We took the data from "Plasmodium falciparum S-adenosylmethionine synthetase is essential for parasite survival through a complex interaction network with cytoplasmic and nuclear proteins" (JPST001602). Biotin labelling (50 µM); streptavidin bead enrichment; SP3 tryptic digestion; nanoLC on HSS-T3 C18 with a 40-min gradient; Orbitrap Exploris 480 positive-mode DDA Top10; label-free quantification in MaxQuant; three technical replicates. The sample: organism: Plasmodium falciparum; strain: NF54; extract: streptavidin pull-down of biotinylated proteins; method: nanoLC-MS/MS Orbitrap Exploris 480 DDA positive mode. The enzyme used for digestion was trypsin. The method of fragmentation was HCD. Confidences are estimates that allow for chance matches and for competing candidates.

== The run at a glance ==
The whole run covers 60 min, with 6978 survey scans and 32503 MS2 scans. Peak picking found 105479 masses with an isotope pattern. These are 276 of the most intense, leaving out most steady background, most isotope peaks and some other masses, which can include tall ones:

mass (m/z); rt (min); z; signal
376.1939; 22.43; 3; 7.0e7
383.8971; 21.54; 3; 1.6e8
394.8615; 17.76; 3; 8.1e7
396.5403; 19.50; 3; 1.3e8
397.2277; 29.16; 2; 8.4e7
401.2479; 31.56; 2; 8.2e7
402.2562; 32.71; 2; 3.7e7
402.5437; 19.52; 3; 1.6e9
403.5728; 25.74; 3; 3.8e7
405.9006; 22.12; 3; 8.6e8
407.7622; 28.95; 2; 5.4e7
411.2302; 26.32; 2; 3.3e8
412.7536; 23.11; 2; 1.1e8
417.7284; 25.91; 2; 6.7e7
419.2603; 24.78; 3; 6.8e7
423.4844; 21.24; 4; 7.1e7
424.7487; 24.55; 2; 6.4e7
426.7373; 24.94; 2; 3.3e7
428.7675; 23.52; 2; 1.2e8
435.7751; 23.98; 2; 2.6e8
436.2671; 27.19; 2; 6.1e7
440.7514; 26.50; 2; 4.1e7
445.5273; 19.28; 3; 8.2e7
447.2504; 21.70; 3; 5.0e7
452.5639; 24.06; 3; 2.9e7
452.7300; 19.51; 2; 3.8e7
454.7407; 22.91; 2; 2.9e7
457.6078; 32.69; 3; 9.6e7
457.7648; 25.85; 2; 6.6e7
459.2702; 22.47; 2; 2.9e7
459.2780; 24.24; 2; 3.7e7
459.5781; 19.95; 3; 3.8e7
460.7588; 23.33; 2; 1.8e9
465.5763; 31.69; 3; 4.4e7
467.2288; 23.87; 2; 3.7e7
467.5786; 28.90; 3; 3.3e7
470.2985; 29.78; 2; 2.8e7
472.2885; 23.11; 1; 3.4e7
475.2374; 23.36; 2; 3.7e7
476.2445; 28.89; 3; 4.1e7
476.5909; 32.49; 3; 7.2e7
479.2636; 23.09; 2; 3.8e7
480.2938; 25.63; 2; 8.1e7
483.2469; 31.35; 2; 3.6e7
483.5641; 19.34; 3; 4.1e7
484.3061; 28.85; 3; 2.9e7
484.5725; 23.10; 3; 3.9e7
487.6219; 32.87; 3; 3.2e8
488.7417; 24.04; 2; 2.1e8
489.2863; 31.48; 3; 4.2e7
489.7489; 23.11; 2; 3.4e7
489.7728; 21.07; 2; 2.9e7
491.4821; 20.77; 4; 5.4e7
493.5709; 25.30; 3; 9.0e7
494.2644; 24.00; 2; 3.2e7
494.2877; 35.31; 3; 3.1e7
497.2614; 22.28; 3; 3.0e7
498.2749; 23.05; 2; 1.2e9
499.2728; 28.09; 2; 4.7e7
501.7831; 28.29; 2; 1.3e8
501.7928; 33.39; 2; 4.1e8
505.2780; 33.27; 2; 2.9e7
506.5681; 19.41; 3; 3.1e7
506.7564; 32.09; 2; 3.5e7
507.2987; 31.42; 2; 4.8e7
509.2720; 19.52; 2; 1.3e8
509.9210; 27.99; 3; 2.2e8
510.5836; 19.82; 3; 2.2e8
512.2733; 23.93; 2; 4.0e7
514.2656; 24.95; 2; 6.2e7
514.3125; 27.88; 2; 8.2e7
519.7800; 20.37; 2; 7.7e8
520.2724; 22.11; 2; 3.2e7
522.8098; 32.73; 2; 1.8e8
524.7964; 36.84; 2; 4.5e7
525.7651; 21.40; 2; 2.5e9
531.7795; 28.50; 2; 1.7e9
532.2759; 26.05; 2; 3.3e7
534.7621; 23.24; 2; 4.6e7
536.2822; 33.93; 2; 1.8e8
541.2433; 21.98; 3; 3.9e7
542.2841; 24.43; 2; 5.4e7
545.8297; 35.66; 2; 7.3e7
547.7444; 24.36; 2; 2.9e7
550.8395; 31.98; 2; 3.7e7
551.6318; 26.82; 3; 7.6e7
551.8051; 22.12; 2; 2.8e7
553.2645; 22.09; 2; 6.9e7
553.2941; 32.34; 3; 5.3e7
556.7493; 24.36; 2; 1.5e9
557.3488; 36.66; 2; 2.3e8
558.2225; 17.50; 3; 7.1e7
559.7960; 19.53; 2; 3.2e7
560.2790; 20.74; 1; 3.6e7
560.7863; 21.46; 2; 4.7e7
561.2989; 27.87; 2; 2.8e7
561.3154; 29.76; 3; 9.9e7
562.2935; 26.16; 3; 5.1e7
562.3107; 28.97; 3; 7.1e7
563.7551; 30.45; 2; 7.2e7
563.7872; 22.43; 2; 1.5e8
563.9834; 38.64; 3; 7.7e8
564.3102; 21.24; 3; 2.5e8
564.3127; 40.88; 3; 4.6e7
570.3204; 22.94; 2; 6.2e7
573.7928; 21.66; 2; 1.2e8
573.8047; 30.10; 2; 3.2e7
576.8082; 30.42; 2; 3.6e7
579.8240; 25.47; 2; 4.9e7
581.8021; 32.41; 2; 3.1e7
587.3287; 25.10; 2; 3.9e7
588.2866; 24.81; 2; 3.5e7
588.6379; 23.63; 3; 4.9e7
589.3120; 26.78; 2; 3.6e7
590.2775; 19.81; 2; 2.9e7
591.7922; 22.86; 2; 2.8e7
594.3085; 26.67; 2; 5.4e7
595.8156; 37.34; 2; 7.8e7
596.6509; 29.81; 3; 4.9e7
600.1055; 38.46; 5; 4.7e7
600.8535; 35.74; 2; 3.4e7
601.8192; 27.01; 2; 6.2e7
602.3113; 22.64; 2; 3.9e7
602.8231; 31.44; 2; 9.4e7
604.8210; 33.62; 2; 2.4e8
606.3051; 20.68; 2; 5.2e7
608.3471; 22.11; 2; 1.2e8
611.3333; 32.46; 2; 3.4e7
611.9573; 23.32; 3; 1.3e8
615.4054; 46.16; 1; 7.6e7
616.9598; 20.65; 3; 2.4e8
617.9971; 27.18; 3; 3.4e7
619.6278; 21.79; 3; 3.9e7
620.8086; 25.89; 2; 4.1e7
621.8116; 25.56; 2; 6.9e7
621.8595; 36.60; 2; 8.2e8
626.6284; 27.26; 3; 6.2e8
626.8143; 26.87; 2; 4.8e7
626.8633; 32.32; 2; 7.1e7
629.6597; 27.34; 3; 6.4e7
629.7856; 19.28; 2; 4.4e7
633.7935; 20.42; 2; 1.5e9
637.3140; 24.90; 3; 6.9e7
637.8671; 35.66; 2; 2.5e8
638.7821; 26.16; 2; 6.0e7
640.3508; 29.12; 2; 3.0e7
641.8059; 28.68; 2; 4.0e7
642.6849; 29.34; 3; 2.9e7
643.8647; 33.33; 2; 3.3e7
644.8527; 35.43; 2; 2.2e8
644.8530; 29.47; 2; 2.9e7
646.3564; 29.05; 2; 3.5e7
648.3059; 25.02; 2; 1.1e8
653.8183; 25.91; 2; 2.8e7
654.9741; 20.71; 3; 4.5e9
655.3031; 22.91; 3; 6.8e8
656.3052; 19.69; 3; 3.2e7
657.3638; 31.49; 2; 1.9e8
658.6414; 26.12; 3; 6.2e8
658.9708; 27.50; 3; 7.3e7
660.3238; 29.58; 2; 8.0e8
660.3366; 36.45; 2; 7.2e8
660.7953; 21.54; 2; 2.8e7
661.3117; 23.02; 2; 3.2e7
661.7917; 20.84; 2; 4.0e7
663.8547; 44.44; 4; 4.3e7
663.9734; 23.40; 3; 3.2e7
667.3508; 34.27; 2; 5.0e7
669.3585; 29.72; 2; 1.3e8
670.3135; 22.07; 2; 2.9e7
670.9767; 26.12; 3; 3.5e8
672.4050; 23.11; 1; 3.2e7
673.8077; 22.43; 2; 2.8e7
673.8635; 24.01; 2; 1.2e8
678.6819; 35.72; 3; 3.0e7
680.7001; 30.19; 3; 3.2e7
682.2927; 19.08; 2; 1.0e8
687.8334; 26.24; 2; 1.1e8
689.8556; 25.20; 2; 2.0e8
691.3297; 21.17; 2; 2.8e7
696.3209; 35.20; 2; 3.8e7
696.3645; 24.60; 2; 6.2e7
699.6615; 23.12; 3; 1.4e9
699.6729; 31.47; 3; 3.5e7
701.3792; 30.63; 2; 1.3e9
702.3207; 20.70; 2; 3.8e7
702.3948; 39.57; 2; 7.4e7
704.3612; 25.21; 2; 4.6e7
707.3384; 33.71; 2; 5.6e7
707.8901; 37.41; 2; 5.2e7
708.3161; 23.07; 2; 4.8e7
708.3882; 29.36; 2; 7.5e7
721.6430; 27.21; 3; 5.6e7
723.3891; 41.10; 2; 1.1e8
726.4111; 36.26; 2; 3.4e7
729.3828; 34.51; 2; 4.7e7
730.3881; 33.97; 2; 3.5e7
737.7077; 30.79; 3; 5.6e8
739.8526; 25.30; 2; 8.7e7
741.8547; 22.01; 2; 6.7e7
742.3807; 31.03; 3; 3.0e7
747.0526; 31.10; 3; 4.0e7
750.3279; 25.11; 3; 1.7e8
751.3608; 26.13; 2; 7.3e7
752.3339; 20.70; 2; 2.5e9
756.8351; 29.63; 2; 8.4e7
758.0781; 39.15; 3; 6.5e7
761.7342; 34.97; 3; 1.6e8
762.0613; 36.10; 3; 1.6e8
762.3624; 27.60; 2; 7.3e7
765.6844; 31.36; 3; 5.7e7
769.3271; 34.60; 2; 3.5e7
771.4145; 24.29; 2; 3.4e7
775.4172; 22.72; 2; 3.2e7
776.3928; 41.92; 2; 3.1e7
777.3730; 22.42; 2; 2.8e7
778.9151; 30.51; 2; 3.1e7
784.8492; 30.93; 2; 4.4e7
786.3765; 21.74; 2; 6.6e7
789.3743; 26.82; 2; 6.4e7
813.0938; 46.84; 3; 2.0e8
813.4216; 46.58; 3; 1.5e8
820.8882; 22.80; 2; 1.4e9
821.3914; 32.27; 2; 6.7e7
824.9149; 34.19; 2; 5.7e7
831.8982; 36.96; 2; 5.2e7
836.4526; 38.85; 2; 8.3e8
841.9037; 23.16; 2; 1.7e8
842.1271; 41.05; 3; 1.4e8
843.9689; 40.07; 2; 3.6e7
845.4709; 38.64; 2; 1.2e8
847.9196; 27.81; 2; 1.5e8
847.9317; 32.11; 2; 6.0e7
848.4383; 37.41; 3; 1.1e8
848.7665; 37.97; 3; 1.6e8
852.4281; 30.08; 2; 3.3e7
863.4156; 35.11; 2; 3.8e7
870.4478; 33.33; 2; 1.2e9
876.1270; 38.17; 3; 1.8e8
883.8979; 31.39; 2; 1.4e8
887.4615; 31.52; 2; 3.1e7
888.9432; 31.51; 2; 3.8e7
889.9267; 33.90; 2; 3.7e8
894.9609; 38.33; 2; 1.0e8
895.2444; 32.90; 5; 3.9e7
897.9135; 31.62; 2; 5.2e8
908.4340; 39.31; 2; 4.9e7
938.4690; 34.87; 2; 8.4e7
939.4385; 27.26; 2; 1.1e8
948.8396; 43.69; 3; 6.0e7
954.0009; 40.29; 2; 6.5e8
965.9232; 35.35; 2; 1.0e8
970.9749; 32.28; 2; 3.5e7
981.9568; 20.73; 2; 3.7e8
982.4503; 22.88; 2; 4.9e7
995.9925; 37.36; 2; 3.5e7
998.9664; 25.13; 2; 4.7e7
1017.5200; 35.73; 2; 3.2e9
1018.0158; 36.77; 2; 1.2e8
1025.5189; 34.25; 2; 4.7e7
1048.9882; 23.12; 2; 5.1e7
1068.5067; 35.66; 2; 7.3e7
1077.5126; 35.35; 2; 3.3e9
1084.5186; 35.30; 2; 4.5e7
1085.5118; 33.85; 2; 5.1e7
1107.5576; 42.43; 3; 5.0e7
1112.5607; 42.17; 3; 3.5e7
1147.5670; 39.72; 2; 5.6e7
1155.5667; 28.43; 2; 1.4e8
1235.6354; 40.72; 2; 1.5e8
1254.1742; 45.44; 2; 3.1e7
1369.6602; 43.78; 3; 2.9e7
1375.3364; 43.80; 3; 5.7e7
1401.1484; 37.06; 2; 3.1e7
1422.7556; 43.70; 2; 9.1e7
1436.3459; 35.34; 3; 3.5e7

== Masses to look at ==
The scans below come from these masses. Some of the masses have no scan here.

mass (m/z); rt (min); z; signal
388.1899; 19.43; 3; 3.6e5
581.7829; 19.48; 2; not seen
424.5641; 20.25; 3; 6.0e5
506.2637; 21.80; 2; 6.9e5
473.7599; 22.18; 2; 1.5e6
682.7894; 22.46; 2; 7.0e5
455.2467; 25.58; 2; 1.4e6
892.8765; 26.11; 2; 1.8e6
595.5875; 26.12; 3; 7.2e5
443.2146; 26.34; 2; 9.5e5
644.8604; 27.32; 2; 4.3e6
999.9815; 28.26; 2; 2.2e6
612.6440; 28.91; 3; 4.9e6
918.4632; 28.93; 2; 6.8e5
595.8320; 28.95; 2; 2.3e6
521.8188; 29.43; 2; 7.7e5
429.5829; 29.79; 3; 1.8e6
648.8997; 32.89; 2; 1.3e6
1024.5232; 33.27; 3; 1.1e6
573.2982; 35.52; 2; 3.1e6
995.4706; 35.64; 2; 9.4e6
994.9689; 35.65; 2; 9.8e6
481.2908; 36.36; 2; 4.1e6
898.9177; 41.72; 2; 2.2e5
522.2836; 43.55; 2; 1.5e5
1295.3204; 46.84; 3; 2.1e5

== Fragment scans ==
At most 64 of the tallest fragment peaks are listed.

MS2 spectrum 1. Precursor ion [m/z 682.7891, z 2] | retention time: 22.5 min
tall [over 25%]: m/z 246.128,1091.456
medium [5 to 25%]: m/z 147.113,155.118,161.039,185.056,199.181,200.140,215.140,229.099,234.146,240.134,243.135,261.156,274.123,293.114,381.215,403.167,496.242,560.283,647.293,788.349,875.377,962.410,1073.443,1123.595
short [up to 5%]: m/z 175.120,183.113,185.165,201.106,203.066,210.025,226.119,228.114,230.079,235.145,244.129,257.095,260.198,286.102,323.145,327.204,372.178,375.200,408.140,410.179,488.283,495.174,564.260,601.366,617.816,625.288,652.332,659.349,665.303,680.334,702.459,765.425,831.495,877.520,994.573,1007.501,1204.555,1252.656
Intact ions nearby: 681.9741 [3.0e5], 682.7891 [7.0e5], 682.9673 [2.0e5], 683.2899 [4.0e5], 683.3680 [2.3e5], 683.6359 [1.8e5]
Assignments: [(246.13, "a2+"), (1091.46, "y9+"), (962.41, "y8+"), (147.11, "y1+"), (274.12, "b2+"), (875.38, "y7+"), (381.22, "y3+"), (243.14, "int(IE)"), (1073.44, "y9-H2O+"), (496.24, "y4+"), (215.14, "int(IE-CO)"), (234.15, "y2+"), (293.11, "int(YE)"), (403.17, "b3+"), (788.35, "y6+"), (625.29, "y5+"), (408.14, "int(YED)"), (495.17, "int(SYED)")]
Peptide: C(+57.02)IESSYEDFSK
Assignment confidence: almost certain

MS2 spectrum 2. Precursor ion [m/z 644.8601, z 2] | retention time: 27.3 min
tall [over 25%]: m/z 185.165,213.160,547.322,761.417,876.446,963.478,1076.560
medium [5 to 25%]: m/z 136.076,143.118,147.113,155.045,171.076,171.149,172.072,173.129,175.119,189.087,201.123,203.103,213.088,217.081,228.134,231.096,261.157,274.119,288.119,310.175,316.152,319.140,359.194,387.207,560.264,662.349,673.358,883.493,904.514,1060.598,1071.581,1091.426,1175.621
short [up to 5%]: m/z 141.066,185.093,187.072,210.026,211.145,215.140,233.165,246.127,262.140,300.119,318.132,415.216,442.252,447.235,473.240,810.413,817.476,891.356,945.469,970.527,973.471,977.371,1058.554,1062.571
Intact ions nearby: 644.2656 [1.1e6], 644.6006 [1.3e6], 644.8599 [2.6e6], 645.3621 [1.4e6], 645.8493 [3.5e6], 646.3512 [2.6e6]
Assignments: [(185.17, "a2+"), (1076.56, "y10+"), (963.48, "y9+"), (213.16, "b2+"), (547.32, "y5+"), (761.42, "y7+"), (876.45, "y8+"), (662.35, "y6+"), (175.12, "y1+"), (201.12, "int(IS)"), (1175.62, "y11+"), (316.15, "int(ISD)"), (173.13, "int(IS-CO)"), (945.47, "y9-H2O+"), (1058.55, "y10-H2O+"), (215.14, "int(TI)"), (473.24, "y9-H2O++"), (415.22, "int(VISD)")]
Peptide: IVISDVDGTITR
Assignment confidence: almost certain
Another precursor seems to contribute: SETSPLISYYK (2+), giving y1+ 147.11, b2+ 217.08, y2+ 310.18, b3+ 318.13, y5+ 673.36, y7+ 883.49, y8+ 970.53, y9+ 1071.58

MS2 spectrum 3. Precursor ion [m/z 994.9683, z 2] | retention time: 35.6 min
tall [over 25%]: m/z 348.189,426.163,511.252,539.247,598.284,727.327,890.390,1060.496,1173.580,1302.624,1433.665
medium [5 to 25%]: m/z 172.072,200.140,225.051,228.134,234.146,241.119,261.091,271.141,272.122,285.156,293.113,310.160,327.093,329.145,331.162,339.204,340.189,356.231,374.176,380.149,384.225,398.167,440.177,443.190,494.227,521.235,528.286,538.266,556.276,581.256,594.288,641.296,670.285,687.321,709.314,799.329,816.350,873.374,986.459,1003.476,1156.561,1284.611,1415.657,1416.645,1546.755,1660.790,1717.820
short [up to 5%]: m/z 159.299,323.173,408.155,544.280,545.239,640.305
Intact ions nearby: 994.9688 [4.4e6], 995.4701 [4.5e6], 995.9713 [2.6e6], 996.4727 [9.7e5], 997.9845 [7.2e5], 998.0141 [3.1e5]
Assignments: [(1433.67, "y12+"), (1060.50, "y9+"), (890.39, "y7+"), (1173.58, "y10+"), (598.28, "y5+"), (1302.62, "y11+"), (511.25, "y4+"), (539.25, "b6-NH3+"), (426.16, "b5-NH3+"), (727.33, "y6+"), (348.19, "y3+"), (556.28, "b6+"), (271.14, "int(VGN)"), (443.19, "b5+"), (1546.76, "y13+"), (1003.48, "y8+"), (234.15, "y2+"), (285.16, "int(GNI)"), (384.23, "int(VGNI)"), (670.29, "b7-NH3+"), (172.07, "int(GN)"), (1416.65, "y12-NH3+"), (272.12, "b3+"), (200.14, "int(NI-CO)"), (1284.61, "y11-H2O+"), (228.13, "int(NI)"), (380.15, "int(YES)"), (331.16, "y3-NH3+"), (1415.66, "y12-H2O+"), (1717.82, "y15+"), (816.35, "b8+"), (329.15, "b4+"), (293.11, "int(YE)"), (494.23, "y4-NH3+"), (374.18, "int(IME)"), (687.32, "b7+"), (538.27, "b6-H2O+"), (1660.79, "y14+"), (581.26, "y5-NH3+"), (986.46, "b10+"), (799.33, "b8-NH3+"), (261.09, "int(ME)"), (1156.56, "y10-NH3+"), (709.31, "y6-H2O+")]
Peptide: GDVGNIMELGIYESYNSK
Assignment confidence: almost certain

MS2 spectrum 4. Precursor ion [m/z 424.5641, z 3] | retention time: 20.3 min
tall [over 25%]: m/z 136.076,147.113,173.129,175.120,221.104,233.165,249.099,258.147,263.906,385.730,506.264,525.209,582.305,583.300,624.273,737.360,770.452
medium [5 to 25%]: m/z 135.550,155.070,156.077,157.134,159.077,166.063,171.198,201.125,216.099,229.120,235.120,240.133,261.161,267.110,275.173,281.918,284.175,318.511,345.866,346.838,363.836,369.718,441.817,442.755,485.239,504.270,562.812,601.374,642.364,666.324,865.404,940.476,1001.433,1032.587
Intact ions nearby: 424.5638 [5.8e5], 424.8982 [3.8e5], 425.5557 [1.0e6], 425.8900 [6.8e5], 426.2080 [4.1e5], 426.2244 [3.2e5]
Assignments: [(233.17, "a2+"), (147.11, "y1+"), (506.26, "y9++"), (258.15, "y2-NH3+"), (275.17, "y2+"), (369.72, "y6++"), (601.37, "y5+"), (562.81, "y10++"), (261.16, "b2+"), (940.48, "y8+")]
Peptide: FLASDHNVIQK
Assignment confidence: almost certain

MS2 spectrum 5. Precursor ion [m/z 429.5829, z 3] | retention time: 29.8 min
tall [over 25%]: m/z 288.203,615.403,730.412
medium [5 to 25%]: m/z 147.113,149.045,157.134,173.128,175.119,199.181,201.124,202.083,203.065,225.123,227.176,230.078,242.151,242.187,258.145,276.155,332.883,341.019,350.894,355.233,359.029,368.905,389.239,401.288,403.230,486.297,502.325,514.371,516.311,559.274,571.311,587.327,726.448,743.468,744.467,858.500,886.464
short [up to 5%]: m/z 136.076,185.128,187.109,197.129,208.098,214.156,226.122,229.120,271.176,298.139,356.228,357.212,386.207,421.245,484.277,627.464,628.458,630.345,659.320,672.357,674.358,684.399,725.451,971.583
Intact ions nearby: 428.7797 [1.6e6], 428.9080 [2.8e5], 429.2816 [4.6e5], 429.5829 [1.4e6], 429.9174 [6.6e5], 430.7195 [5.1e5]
Assignments: [(288.20, "y2+"), (730.41, "y6+"), (175.12, "y1+"), (201.12, "b2+"), (858.50, "y7+"), (587.33, "y10++"), (173.13, "a2+"), (516.31, "y4+"), (403.23, "y3+"), (486.30, "y8++"), (271.18, "y2-NH3+"), (421.25, "y7-NH3++"), (357.21, "int(DIK)"), (672.36, "b6+"), (971.58, "y8+"), (386.21, "y3-NH3+"), (298.14, "b3-H2O+")]
Peptide: ISDIKDVIDIR
Assignment confidence: almost certain

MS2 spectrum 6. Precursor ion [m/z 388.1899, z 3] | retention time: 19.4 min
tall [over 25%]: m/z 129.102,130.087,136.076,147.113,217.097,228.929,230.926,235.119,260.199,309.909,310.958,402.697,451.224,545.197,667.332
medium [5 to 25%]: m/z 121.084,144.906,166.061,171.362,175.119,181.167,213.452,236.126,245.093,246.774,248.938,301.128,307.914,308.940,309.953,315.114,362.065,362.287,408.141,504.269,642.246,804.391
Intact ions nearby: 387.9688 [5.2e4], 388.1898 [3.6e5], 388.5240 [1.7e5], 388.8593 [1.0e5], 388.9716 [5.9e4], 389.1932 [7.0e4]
Assignments: [(129.10, "y1-H2O+"), (147.11, "y1+"), (402.70, "y6++"), (130.09, "y1-NH3+"), (667.33, "y5+"), (260.20, "y2+"), (136.08, "immonium Y"), (545.20, "int(HYDE)"), (451.22, "y7++"), (804.39, "y6+"), (408.14, "int(YDE)"), (504.27, "y4+"), (245.09, "b2-NH3+")]
Peptide: FNPHYDEIK
Assignment confidence: almost certain

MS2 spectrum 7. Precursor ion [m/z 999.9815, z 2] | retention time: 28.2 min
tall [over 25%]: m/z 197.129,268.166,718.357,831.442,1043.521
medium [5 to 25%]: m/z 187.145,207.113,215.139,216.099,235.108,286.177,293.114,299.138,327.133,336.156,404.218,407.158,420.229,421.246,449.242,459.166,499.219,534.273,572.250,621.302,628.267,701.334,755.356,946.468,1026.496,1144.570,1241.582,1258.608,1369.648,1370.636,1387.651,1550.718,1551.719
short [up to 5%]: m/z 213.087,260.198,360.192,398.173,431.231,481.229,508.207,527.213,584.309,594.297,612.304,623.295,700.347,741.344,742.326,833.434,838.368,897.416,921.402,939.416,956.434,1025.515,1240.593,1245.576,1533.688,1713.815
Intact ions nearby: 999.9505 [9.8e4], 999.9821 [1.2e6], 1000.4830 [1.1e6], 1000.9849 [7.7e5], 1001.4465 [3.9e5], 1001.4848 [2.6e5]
Assignments: [(1043.52, "y9+"), (718.36, "y6+"), (268.17, "b3-H2O+"), (831.44, "y7+"), (197.13, "b2-H2O+"), (1258.61, "y11+"), (1387.65, "y12+"), (1144.57, "y10+"), (1551.72, "y13+ M+1"), (421.25, "a4+"), (1550.72, "y13+"), (327.13, "int(YY)"), (449.24, "b4+"), (1241.58, "y11-NH3+"), (299.14, "int(PSN)"), (1370.64, "y12-NH3+"), (336.16, "int(TAY)"), (293.11, "int(YE)"), (621.30, "y5+"), (215.14, "b2+"), (187.15, "a2+"), (207.11, "int(AY-CO)"), (420.23, "y3+"), (701.33, "y6-NH3+"), (286.18, "b3+"), (499.22, "int(TAYY)"), (534.27, "y4+"), (459.17, "int(PSNC(+57.02))"), (572.25, "int(PSNC(+57.02)I)"), (1369.65, "y12-H2O+"), (235.11, "int(AY)"), (946.47, "y8+"), (1026.50, "y9-NH3+"), (216.10, "int(NT)"), (407.16, "int(YEN)"), (398.17, "int(AYY)"), (1533.69, "y13-NH3+"), (956.43, "b8+"), (1025.52, "y9-H2O+"), (700.35, "y6-H2O+"), (260.20, "y2+"), (431.23, "b4-H2O+"), (939.42, "b8-NH3+"), (584.31, "a5+"), (1240.59, "y11-H2O+"), (527.21, "int(AYYE)"), (838.37, "b7-NH3+"), (741.34, "b6+"), (612.30, "b5+"), (213.09, "int(PD)"), (594.30, "b5-H2O+"), (508.21, "int(YENT)")]
Peptide: LTAYYENTPDLPSNC(+57.02)IK
Assignment confidence: almost certain

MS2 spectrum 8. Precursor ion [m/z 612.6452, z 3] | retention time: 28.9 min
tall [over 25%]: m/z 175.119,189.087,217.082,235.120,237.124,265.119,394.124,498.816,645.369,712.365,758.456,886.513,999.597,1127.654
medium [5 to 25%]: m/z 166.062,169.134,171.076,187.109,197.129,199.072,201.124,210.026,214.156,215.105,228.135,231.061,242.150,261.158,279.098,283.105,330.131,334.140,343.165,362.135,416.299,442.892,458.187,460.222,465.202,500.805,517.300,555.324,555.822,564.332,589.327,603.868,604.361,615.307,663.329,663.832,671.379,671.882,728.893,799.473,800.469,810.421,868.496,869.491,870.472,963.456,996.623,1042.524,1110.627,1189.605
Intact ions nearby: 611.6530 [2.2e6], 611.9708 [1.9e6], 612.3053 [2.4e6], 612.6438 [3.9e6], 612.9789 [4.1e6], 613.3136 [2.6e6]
Assignments: [(189.09, "a2+"), (237.12, "int(TY-CO)"), (886.51, "y7+"), (999.60, "y8+"), (758.46, "y6+"), (645.37, "y5+"), (394.12, "int(YDD)"), (1127.65, "y9+"), (217.08, "b2+"), (175.12, "y1+"), (265.12, "int(TY)"), (869.49, "y7-NH3+"), (228.14, "int(VQ)"), (555.82, "y9-NH3++"), (330.13, "int(DDV)"), (728.89, "y12++"), (343.17, "int(DVQ)"), (458.19, "int(DDVQ)"), (555.32, "y9-H2O++"), (199.07, "b2-H2O+"), (187.11, "int(DV-CO)"), (1110.63, "y9-NH3+"), (671.88, "y11++ M+1"), (564.33, "y9++"), (810.42, "y13++"), (214.16, "int(QI-CO)"), (231.06, "int(DD)"), (416.30, "y3+"), (671.38, "y11++"), (279.10, "int(YD)"), (215.11, "int(DV)"), (242.15, "int(QI)"), (868.50, "y7-H2O+"), (362.14, "b3-H2O+")]
Peptide: DTYDDVQIQINDLKR
Assignment confidence: almost certain

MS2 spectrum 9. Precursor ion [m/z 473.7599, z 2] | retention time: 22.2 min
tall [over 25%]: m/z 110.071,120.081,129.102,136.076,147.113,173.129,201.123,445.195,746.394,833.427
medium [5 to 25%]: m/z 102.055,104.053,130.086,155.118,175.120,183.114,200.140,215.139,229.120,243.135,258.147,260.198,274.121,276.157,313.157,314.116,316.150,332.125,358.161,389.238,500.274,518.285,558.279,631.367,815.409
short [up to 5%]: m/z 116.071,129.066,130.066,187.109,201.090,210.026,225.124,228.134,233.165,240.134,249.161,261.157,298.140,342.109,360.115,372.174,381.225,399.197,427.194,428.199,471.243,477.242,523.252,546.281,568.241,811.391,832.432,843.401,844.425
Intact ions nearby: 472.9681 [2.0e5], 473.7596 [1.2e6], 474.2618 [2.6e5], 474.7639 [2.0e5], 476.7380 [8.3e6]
Assignments: [(833.43, "y7+"), (129.10, "y1-H2O+"), (746.39, "y6+"), (173.13, "a2+"), (147.11, "y1+"), (445.20, "int(SDIE)"), (201.12, "b2+"), (631.37, "y5+"), (389.24, "y3+"), (130.09, "y1-NH3+"), (358.16, "int(DIE)"), (276.16, "y2+"), (518.29, "y4+"), (316.15, "b3+"), (815.41, "y7-H2O+"), (558.28, "b5+"), (243.14, "int(IE)"), (258.15, "y2-H2O+"), (183.11, "b2-H2O+"), (229.12, "int(DI)"), (102.06, "immonium E"), (215.14, "int(IE-CO)"), (500.27, "y4-H2O+"), (225.12, "int(IE-H2O)"), (298.14, "b3-H2O+"), (372.17, "int(ELE)"), (471.24, "int(DIEL)")]
Peptide: ISDIELEK
Assignment confidence: almost certain

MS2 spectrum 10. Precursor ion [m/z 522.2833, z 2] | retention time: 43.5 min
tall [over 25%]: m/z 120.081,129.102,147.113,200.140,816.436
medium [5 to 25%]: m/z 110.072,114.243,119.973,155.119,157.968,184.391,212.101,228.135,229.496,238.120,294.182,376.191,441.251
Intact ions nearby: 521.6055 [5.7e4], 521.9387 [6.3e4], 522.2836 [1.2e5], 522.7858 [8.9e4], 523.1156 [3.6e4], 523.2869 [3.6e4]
Assignments: [(200.14, "a2+"), (816.44, "y6+"), (129.10, "y1-H2O+"), (120.08, "immonium F"), (147.11, "y1+"), (294.18, "y2+"), (228.14, "b2+"), (441.25, "y3+"), (376.19, "int(LFD)")]
Peptide: NILFDFFK
Assignment confidence: highly likely

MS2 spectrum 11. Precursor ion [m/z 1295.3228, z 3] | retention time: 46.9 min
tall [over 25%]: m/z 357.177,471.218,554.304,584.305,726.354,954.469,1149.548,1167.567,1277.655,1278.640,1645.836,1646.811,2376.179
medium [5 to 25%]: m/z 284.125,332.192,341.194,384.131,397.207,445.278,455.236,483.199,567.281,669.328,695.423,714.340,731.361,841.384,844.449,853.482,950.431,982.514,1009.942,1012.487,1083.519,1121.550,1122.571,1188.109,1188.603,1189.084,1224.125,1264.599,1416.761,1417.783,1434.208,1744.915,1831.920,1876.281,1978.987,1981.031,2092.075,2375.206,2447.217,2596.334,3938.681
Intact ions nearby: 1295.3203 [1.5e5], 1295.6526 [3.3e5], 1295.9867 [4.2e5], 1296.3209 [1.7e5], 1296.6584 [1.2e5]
Assignments: [(471.22, "b4+"), (1645.84, "y16+"), (584.31, "b5+"), (357.18, "b3+"), (1978.99, "y19+"), (2375.21, "y23+"), (1188.60, "y23++ M+1"), (1416.76, "y13+"), (1831.92, "y18+"), (731.36, "b6+"), (844.45, "b7+"), (1744.92, "y17+"), (853.48, "y8+"), (284.13, "int(APD)"), (714.34, "b6-NH3+"), (2092.08, "y20+"), (695.42, "y6+"), (445.28, "y4+"), (567.28, "b5-NH3+"), (1188.11, "y23++"), (397.21, "int(PDAI)"), (332.19, "y3+"), (982.51, "y9+")]
Peptide: NIENIFISSSSVFAPDAIFSVGGDGTYLESAHIIANK
Assignment confidence: highly likely

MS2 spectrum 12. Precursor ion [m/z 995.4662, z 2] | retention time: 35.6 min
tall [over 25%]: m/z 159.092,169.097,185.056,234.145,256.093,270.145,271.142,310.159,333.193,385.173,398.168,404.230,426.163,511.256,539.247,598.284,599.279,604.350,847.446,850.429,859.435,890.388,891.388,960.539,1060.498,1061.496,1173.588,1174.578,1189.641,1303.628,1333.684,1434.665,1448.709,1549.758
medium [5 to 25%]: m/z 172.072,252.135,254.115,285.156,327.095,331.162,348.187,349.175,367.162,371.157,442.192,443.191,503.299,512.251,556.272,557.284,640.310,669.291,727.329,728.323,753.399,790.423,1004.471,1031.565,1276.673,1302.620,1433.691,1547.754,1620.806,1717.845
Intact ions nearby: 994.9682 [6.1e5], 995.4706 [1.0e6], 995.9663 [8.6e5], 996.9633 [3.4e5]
Against scan 3, this peptide measures about 1.00 Da heavier. Shared peaks include that scan's b5+, b6+ and y2+. Moved by the same mass: scan 3's y3+ to 349.18, y4+ to 512.25, y5+ to 599.28, y6+ to 728.32, y7+ to 891.39.
Assignments: [(1434.67, "y12+"), (1061.50, "y9+"), (1174.58, "y10+"), (891.39, "y7+"), (426.16, "b5-NH3+"), (539.25, "b6-NH3+"), (1303.63, "y11+"), (271.14, "int(VGN)"), (599.28, "y5+"), (234.15, "y2+"), (443.19, "b5+"), (556.27, "b6+"), (512.25, "y4+"), (728.32, "y6+"), (1547.75, "y13+"), (1004.47, "y8+"), (349.18, "y3+"), (331.16, "y3-H2O+"), (254.12, "b3-H2O+")]
Peptide: GDVGNIMELGIYESYN(+0.98)SK
Assignment confidence: more likely than not

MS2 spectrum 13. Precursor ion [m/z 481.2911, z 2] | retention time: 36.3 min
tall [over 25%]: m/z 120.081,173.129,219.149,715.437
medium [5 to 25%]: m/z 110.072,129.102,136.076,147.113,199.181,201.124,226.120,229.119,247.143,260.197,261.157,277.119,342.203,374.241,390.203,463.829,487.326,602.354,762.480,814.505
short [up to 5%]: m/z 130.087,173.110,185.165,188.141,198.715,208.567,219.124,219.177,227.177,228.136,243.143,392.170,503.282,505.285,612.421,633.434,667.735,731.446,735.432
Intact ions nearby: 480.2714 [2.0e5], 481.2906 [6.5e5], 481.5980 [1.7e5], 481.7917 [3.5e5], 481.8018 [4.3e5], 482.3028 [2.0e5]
Assignments: [(120.08, "immonium F"), (219.15, "a2+"), (715.44, "y6+"), (261.16, "y2+"), (342.20, "int(LDL)"), (129.10, "y1-H2O+"), (247.14, "b2+"), (487.33, "y4+"), (602.35, "y5+"), (229.12, "int(LD)"), (147.11, "y1+"), (201.12, "int(LD-CO)"), (814.51, "y7+"), (374.24, "y3+"), (199.18, "int(LL-CO)"), (130.09, "y1-NH3+"), (228.14, "int(LN)"), (227.18, "int(LL)")]
Peptide: FVLDLLNK
Assignment confidence: almost certain

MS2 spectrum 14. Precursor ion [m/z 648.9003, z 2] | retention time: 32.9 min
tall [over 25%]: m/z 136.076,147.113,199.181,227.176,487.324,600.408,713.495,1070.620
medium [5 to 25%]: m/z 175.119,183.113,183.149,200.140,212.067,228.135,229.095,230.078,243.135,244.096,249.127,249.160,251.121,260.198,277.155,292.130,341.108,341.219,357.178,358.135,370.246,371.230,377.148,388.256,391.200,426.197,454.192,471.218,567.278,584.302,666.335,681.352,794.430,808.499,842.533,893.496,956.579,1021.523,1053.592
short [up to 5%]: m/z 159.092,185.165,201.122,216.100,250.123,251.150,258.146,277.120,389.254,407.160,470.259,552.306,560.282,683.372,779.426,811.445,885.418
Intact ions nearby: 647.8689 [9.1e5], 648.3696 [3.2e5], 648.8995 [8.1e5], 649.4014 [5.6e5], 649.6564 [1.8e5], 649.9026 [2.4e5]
Assignments: [(199.18, "a2+"), (1070.62, "y9+"), (600.41, "y5+"), (227.18, "b2+"), (487.32, "y4+"), (147.11, "y1+"), (713.50, "y6+"), (200.14, "int(IN-CO)"), (358.14, "int(NNE)"), (388.26, "y3+"), (228.14, "int(IN)"), (260.20, "y2+"), (471.22, "int(INNE)"), (584.30, "b5+"), (341.22, "b3+"), (229.10, "int(NN)"), (842.53, "y7+"), (371.23, "y3-NH3+"), (1053.59, "y9-NH3+"), (956.58, "y8+"), (567.28, "b5-NH3+"), (370.25, "y3-H2O+"), (243.14, "int(EI)"), (357.18, "int(NEI)"), (470.26, "int(NEII)")]
Peptide: LINNEIIVQLK
Assignment confidence: almost certain

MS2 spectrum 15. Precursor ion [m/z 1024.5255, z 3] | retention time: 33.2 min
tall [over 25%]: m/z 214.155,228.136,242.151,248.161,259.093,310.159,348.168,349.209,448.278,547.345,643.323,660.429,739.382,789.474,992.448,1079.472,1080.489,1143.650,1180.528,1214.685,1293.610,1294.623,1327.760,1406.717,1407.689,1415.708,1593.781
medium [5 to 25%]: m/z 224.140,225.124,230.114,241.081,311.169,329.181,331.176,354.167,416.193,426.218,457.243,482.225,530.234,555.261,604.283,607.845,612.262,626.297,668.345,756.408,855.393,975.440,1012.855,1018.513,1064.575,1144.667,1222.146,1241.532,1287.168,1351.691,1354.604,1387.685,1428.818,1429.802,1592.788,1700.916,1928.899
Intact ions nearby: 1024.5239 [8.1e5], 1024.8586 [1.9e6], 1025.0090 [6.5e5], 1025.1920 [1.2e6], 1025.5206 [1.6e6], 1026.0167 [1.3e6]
Assignments: [(214.16, "a2+"), (1214.69, "y9+"), (349.21, "y3+"), (448.28, "y4+"), (789.47, "y7+"), (1406.72, "y24-H2O++"), (1143.65, "y8+"), (259.09, "int(EE)"), (547.35, "y5+"), (1327.76, "y10+"), (248.16, "y2+"), (660.43, "y6+"), (1415.71, "y24++"), (242.15, "b2+"), (1018.51, "p-H2O+++"), (607.85, "y9++"), (1428.82, "y11+"), (555.26, "int(AK(+226.08)E)"), (1222.15, "y21++"), (1700.92, "y14+"), (354.17, "b3-NH3+"), (224.14, "b2-H2O+"), (482.23, "b4-H2O+"), (230.11, "int(QT)"), (1354.60, "b12-NH3+"), (225.12, "b2-NH3+"), (668.35, "int(IAK(+226.08)E)"), (1928.90, "b18+"), (241.08, "int(EE-H2O)"), (426.22, "int(AK(+226.08))")]
Peptide: QIEEEGEEGKELGSQTIAK(+226.08)ELVVTTK
Assignment confidence: highly likely

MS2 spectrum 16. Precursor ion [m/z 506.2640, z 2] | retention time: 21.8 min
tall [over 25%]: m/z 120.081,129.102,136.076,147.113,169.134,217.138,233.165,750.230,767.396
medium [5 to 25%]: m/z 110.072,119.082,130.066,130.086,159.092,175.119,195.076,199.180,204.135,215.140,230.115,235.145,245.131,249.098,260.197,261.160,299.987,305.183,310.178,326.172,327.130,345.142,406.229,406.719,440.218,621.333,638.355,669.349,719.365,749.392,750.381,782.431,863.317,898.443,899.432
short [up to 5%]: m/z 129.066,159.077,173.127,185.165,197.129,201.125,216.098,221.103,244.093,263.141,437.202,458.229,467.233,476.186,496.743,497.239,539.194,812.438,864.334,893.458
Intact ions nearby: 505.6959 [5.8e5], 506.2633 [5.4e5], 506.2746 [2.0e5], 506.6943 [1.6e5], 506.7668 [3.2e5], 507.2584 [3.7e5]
Assignments: [(129.10, "y1-H2O+"), (136.08, "immonium Y"), (217.14, "a2+"), (147.11, "y1+"), (767.40, "y6+"), (898.44, "y7+"), (130.09, "y1-NH3+"), (310.18, "y2+"), (621.33, "y5-NH3+"), (638.36, "y5+"), (327.13, "int(ENT-H2O)"), (750.38, "y6-NH3+"), (345.14, "int(ENT)"), (245.13, "b2+"), (749.39, "y6-H2O+"), (476.19, "int(MENT)"), (458.23, "int(ENTI)")]
Peptide: LMENTIYK
Assignment confidence: almost certain

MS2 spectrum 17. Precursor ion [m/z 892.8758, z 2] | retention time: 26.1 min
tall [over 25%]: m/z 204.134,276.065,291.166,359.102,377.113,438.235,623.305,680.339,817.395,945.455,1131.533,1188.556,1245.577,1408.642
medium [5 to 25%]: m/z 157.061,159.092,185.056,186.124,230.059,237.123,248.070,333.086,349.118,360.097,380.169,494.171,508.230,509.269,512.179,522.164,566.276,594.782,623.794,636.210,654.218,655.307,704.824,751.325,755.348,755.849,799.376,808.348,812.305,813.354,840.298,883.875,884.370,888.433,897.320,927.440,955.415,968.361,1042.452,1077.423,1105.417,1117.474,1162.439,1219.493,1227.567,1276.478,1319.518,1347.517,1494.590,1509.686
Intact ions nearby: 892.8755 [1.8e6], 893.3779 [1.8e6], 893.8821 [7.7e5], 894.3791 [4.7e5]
Assignments: [(377.11, "b3+"), (1245.58, "y14+"), (945.46, "y11+"), (680.34, "y8+"), (276.07, "b2+"), (291.17, "y3+"), (817.40, "y9+"), (359.10, "b3-H2O+"), (204.13, "y2+"), (1188.56, "y13+"), (1408.64, "y15+"), (1131.53, "y12+"), (438.24, "y4+"), (888.43, "y10+"), (755.85, "y16++ M+1"), (884.37, "p-NH3++"), (755.35, "y16++"), (704.82, "y15++"), (566.28, "y12++"), (1105.42, "b10+"), (1347.52, "b14+"), (1509.69, "y16+"), (883.88, "p-H2O++"), (1494.59, "b15+"), (1227.57, "y14-H2O+"), (186.12, "y2-H2O+"), (1077.42, "a10+"), (159.09, "immonium W"), (927.44, "y11-H2O+"), (594.78, "y13++"), (812.31, "a7+"), (522.16, "b4-H2O+"), (248.07, "a2+"), (897.32, "b8+"), (968.36, "b9+"), (636.21, "b6-H2O+"), (1162.44, "b11+"), (349.12, "a3+"), (1276.48, "b13+"), (509.27, "y5+"), (654.22, "b6+"), (840.30, "b7+"), (1319.52, "a14+")]
Peptide: C(+57.02)DTYGGWGAHGGGAFSGK
Assignment confidence: almost certain

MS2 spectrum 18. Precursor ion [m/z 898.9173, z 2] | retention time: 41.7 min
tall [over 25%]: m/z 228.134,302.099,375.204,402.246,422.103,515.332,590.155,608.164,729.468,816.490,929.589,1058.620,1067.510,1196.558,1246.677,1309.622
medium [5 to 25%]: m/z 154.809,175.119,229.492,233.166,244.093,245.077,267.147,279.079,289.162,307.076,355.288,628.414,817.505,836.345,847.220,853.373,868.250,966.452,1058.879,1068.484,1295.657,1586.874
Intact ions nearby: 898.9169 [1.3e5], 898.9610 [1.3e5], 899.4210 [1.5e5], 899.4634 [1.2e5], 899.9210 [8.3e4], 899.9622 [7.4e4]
Assignments: [(228.13, "int(IN)"), (608.16, "b5+"), (816.49, "y7+"), (929.59, "y8+"), (1058.62, "y9+"), (302.10, "int(DEG)"), (515.33, "y4+"), (402.25, "y3+"), (422.10, "b3+"), (729.47, "y6+"), (1246.68, "y11+"), (590.16, "b5-H2O+"), (289.16, "y2+"), (175.12, "y1+"), (245.08, "int(DE)"), (868.25, "b7+"), (307.08, "b2+"), (628.41, "y5+"), (279.08, "a2+")]
Peptide: C(+39.99)YDEGMELSTIIINR
Assignment confidence: more likely than not

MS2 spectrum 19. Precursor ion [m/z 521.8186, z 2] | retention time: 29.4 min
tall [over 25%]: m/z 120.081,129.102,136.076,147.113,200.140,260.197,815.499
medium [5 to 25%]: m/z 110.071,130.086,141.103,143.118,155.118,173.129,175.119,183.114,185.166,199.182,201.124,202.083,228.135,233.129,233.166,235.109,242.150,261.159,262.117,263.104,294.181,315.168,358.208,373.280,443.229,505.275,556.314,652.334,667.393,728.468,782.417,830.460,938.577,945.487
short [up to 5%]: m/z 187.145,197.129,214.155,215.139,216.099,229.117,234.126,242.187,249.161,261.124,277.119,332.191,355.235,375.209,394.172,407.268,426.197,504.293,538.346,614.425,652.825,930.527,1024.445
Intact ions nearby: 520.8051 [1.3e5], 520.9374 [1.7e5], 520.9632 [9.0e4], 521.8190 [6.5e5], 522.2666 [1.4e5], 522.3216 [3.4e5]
Assignments: [(200.14, "a2+"), (815.50, "y7+"), (147.11, "y1+"), (129.10, "y1-H2O+"), (260.20, "y2+"), (130.09, "y1-NH3+"), (228.14, "b2+"), (443.23, "int(SNLQ)"), (315.17, "b3+"), (373.28, "y3+"), (728.47, "y6+"), (242.19, "y2-H2O+"), (614.43, "y5+"), (355.24, "int(LQI)")]
Peptide: NISNLQILK
Assignment confidence: almost certain

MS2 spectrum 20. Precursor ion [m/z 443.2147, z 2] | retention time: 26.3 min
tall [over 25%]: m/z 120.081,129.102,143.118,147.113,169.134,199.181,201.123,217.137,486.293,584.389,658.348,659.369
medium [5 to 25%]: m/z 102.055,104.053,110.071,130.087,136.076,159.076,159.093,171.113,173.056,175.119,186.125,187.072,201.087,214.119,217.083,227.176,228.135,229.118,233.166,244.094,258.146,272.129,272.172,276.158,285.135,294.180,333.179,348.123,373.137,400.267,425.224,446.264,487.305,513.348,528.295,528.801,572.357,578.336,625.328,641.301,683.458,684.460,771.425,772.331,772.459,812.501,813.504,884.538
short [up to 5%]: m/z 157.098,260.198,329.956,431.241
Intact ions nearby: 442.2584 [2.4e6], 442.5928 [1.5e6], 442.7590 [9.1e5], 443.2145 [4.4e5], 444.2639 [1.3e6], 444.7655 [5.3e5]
Assignments: [(120.08, "immonium F"), (129.10, "y1-H2O+"), (147.11, "y1+"), (217.14, "a2+"), (641.30, "y5+"), (130.09, "y1-NH3+"), (294.18, "y2+"), (772.33, "y6+"), (104.05, "immonium M"), (425.22, "y3+"), (102.06, "immonium E")]
Peptide: LMSEMFK
Assignment confidence: highly likely
Another precursor seems to contribute: GIVGDAEVALKPR (3+), giving b2+ 171.11, y1+ 175.12, y2+ 272.17, y3+ 400.27, y4+ 513.35, y5+ 584.39, y6+ 683.46, y7+ 812.50

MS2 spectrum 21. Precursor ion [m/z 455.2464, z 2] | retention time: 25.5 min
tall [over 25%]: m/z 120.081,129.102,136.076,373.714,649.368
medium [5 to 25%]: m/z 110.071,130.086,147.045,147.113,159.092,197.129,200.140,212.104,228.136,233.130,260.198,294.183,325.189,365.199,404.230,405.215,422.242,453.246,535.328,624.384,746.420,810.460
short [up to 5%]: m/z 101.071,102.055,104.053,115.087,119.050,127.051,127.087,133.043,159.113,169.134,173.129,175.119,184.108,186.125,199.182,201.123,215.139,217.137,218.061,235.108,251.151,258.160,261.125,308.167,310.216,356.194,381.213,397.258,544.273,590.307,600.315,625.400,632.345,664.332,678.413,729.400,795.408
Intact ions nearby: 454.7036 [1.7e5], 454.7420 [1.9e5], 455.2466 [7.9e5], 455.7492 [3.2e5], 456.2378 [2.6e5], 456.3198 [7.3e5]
Assignments: [(136.08, "immonium Y"), (373.71, "y6++"), (120.08, "immonium F"), (649.37, "y5+"), (129.10, "y1-H2O+"), (746.42, "y6+"), (147.11, "y1+"), (212.10, "int(PN)"), (200.14, "int(NI-CO)"), (130.09, "y1-NH3+"), (365.20, "y6-NH3++"), (294.18, "y2+"), (228.14, "int(NI)"), (453.25, "int(PNIQ)"), (535.33, "y4+"), (233.13, "a2+"), (422.24, "y3+"), (405.22, "y3-NH3+"), (325.19, "y5++"), (404.23, "y3-H2O+"), (632.35, "y5-NH3+"), (356.19, "int(NIQ)"), (101.07, "immonium Q"), (184.11, "int(PN-CO)"), (729.40, "y6-NH3+"), (261.13, "b2+"), (600.32, "int(PNIQF)")]
Peptide: YPNIQFK
Assignment confidence: almost certain

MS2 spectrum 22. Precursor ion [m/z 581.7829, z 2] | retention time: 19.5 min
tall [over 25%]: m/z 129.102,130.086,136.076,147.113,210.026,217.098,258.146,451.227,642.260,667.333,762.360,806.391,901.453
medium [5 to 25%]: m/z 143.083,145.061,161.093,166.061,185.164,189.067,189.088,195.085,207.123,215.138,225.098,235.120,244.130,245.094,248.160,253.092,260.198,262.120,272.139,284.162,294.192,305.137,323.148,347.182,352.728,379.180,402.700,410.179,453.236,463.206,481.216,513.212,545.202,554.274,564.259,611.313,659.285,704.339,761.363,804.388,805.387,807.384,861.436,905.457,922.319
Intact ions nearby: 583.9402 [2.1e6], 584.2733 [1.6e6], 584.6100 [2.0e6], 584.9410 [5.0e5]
The same neutral mass as scan 6, at another charge and at about the same time. The peaks in common include scan 6's y1+, y2+, y5+, y6+, y6++ and y7++.
Assignments: [(129.10, "y1-H2O+"), (147.11, "y1+"), (130.09, "y1-NH3+"), (901.45, "y7+"), (451.23, "y7++"), (667.33, "y5+"), (136.08, "immonium Y"), (642.26, "int(PHYDE)"), (402.70, "y6++"), (245.09, "b2-NH3+"), (262.12, "b2+"), (260.20, "y2+"), (804.39, "y6+"), (545.20, "int(HYDE)"), (513.21, "int(PHYD)")]
Peptide: FNPHYDEIK
Assignment confidence: almost certain

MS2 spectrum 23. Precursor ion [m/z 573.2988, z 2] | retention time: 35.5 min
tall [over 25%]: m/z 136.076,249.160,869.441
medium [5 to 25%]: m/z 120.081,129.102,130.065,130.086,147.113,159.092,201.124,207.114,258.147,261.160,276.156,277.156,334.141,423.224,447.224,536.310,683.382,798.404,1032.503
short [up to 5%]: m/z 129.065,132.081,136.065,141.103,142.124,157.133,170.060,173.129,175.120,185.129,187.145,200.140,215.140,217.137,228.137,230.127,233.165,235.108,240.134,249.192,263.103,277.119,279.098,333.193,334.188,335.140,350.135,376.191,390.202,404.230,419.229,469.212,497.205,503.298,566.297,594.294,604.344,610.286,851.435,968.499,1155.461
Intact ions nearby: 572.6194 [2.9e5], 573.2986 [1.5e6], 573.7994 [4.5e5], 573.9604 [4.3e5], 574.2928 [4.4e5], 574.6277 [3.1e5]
Assignments: [(136.08, "immonium Y"), (249.16, "a2+"), (869.44, "y7+"), (1032.50, "y8+"), (423.22, "y3+"), (120.08, "immonium F"), (147.11, "y1+"), (334.14, "int(ADF)"), (277.16, "b2+"), (129.10, "y1-H2O+"), (683.38, "y5+"), (798.40, "y6+"), (258.15, "y2-H2O+"), (276.16, "y2+"), (447.22, "int(ADFL)"), (130.09, "y1-NH3+"), (536.31, "y4+"), (207.11, "int(YA-CO)"), (261.16, "int(FL)"), (350.14, "int(YAD)"), (235.11, "int(YA)"), (277.12, "int(FE)"), (233.17, "int(FL-CO)"), (610.29, "b5+"), (497.21, "int(YADF)"), (851.44, "y7-H2O+"), (263.10, "int(DF)"), (390.20, "int(LFE)")]
Peptide: IYADFLFEK
Assignment confidence: almost certain

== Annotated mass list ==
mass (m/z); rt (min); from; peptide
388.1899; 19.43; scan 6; FNPHYDEIK
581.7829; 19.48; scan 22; FNPHYDEIK
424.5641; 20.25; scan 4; FLASDHNVIQK
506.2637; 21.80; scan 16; LMENTIYK
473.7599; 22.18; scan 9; ISDIELEK
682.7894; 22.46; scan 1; C(+57.02)IESSYEDFSK
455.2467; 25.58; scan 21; YPNIQFK
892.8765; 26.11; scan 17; C(+57.02)DTYGGWGAHGGGAFSGK
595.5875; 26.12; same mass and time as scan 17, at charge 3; C(+57.02)DTYGGWGAHGGGAFSGK
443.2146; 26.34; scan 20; LMSEMFK
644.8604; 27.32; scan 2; IVISDVDGTITR
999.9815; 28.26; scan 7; LTAYYENTPDLPSNC(+57.02)IK
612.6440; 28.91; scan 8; DTYDDVQIQINDLKR
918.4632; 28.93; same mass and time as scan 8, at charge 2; DTYDDVQIQINDLKR
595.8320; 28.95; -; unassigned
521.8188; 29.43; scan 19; NISNLQILK
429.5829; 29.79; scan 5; ISDIKDVIDIR
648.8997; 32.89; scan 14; LINNEIIVQLK
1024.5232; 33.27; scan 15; QIEEEGEEGKELGSQTIAK(+226.08)ELVVTTK
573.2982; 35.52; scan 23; IYADFLFEK
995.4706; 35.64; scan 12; GDVGNIMELGIYESYN(+0.98)SK (uncertain)
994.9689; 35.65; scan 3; GDVGNIMELGIYESYNSK
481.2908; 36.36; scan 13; FVLDLLNK
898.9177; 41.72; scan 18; C(+39.99)YDEGMELSTIIINR (uncertain)
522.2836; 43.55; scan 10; NILFDFFK
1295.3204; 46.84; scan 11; NIENIFISSSSVFAPDAIFSVGGDGTYLESAHIIANK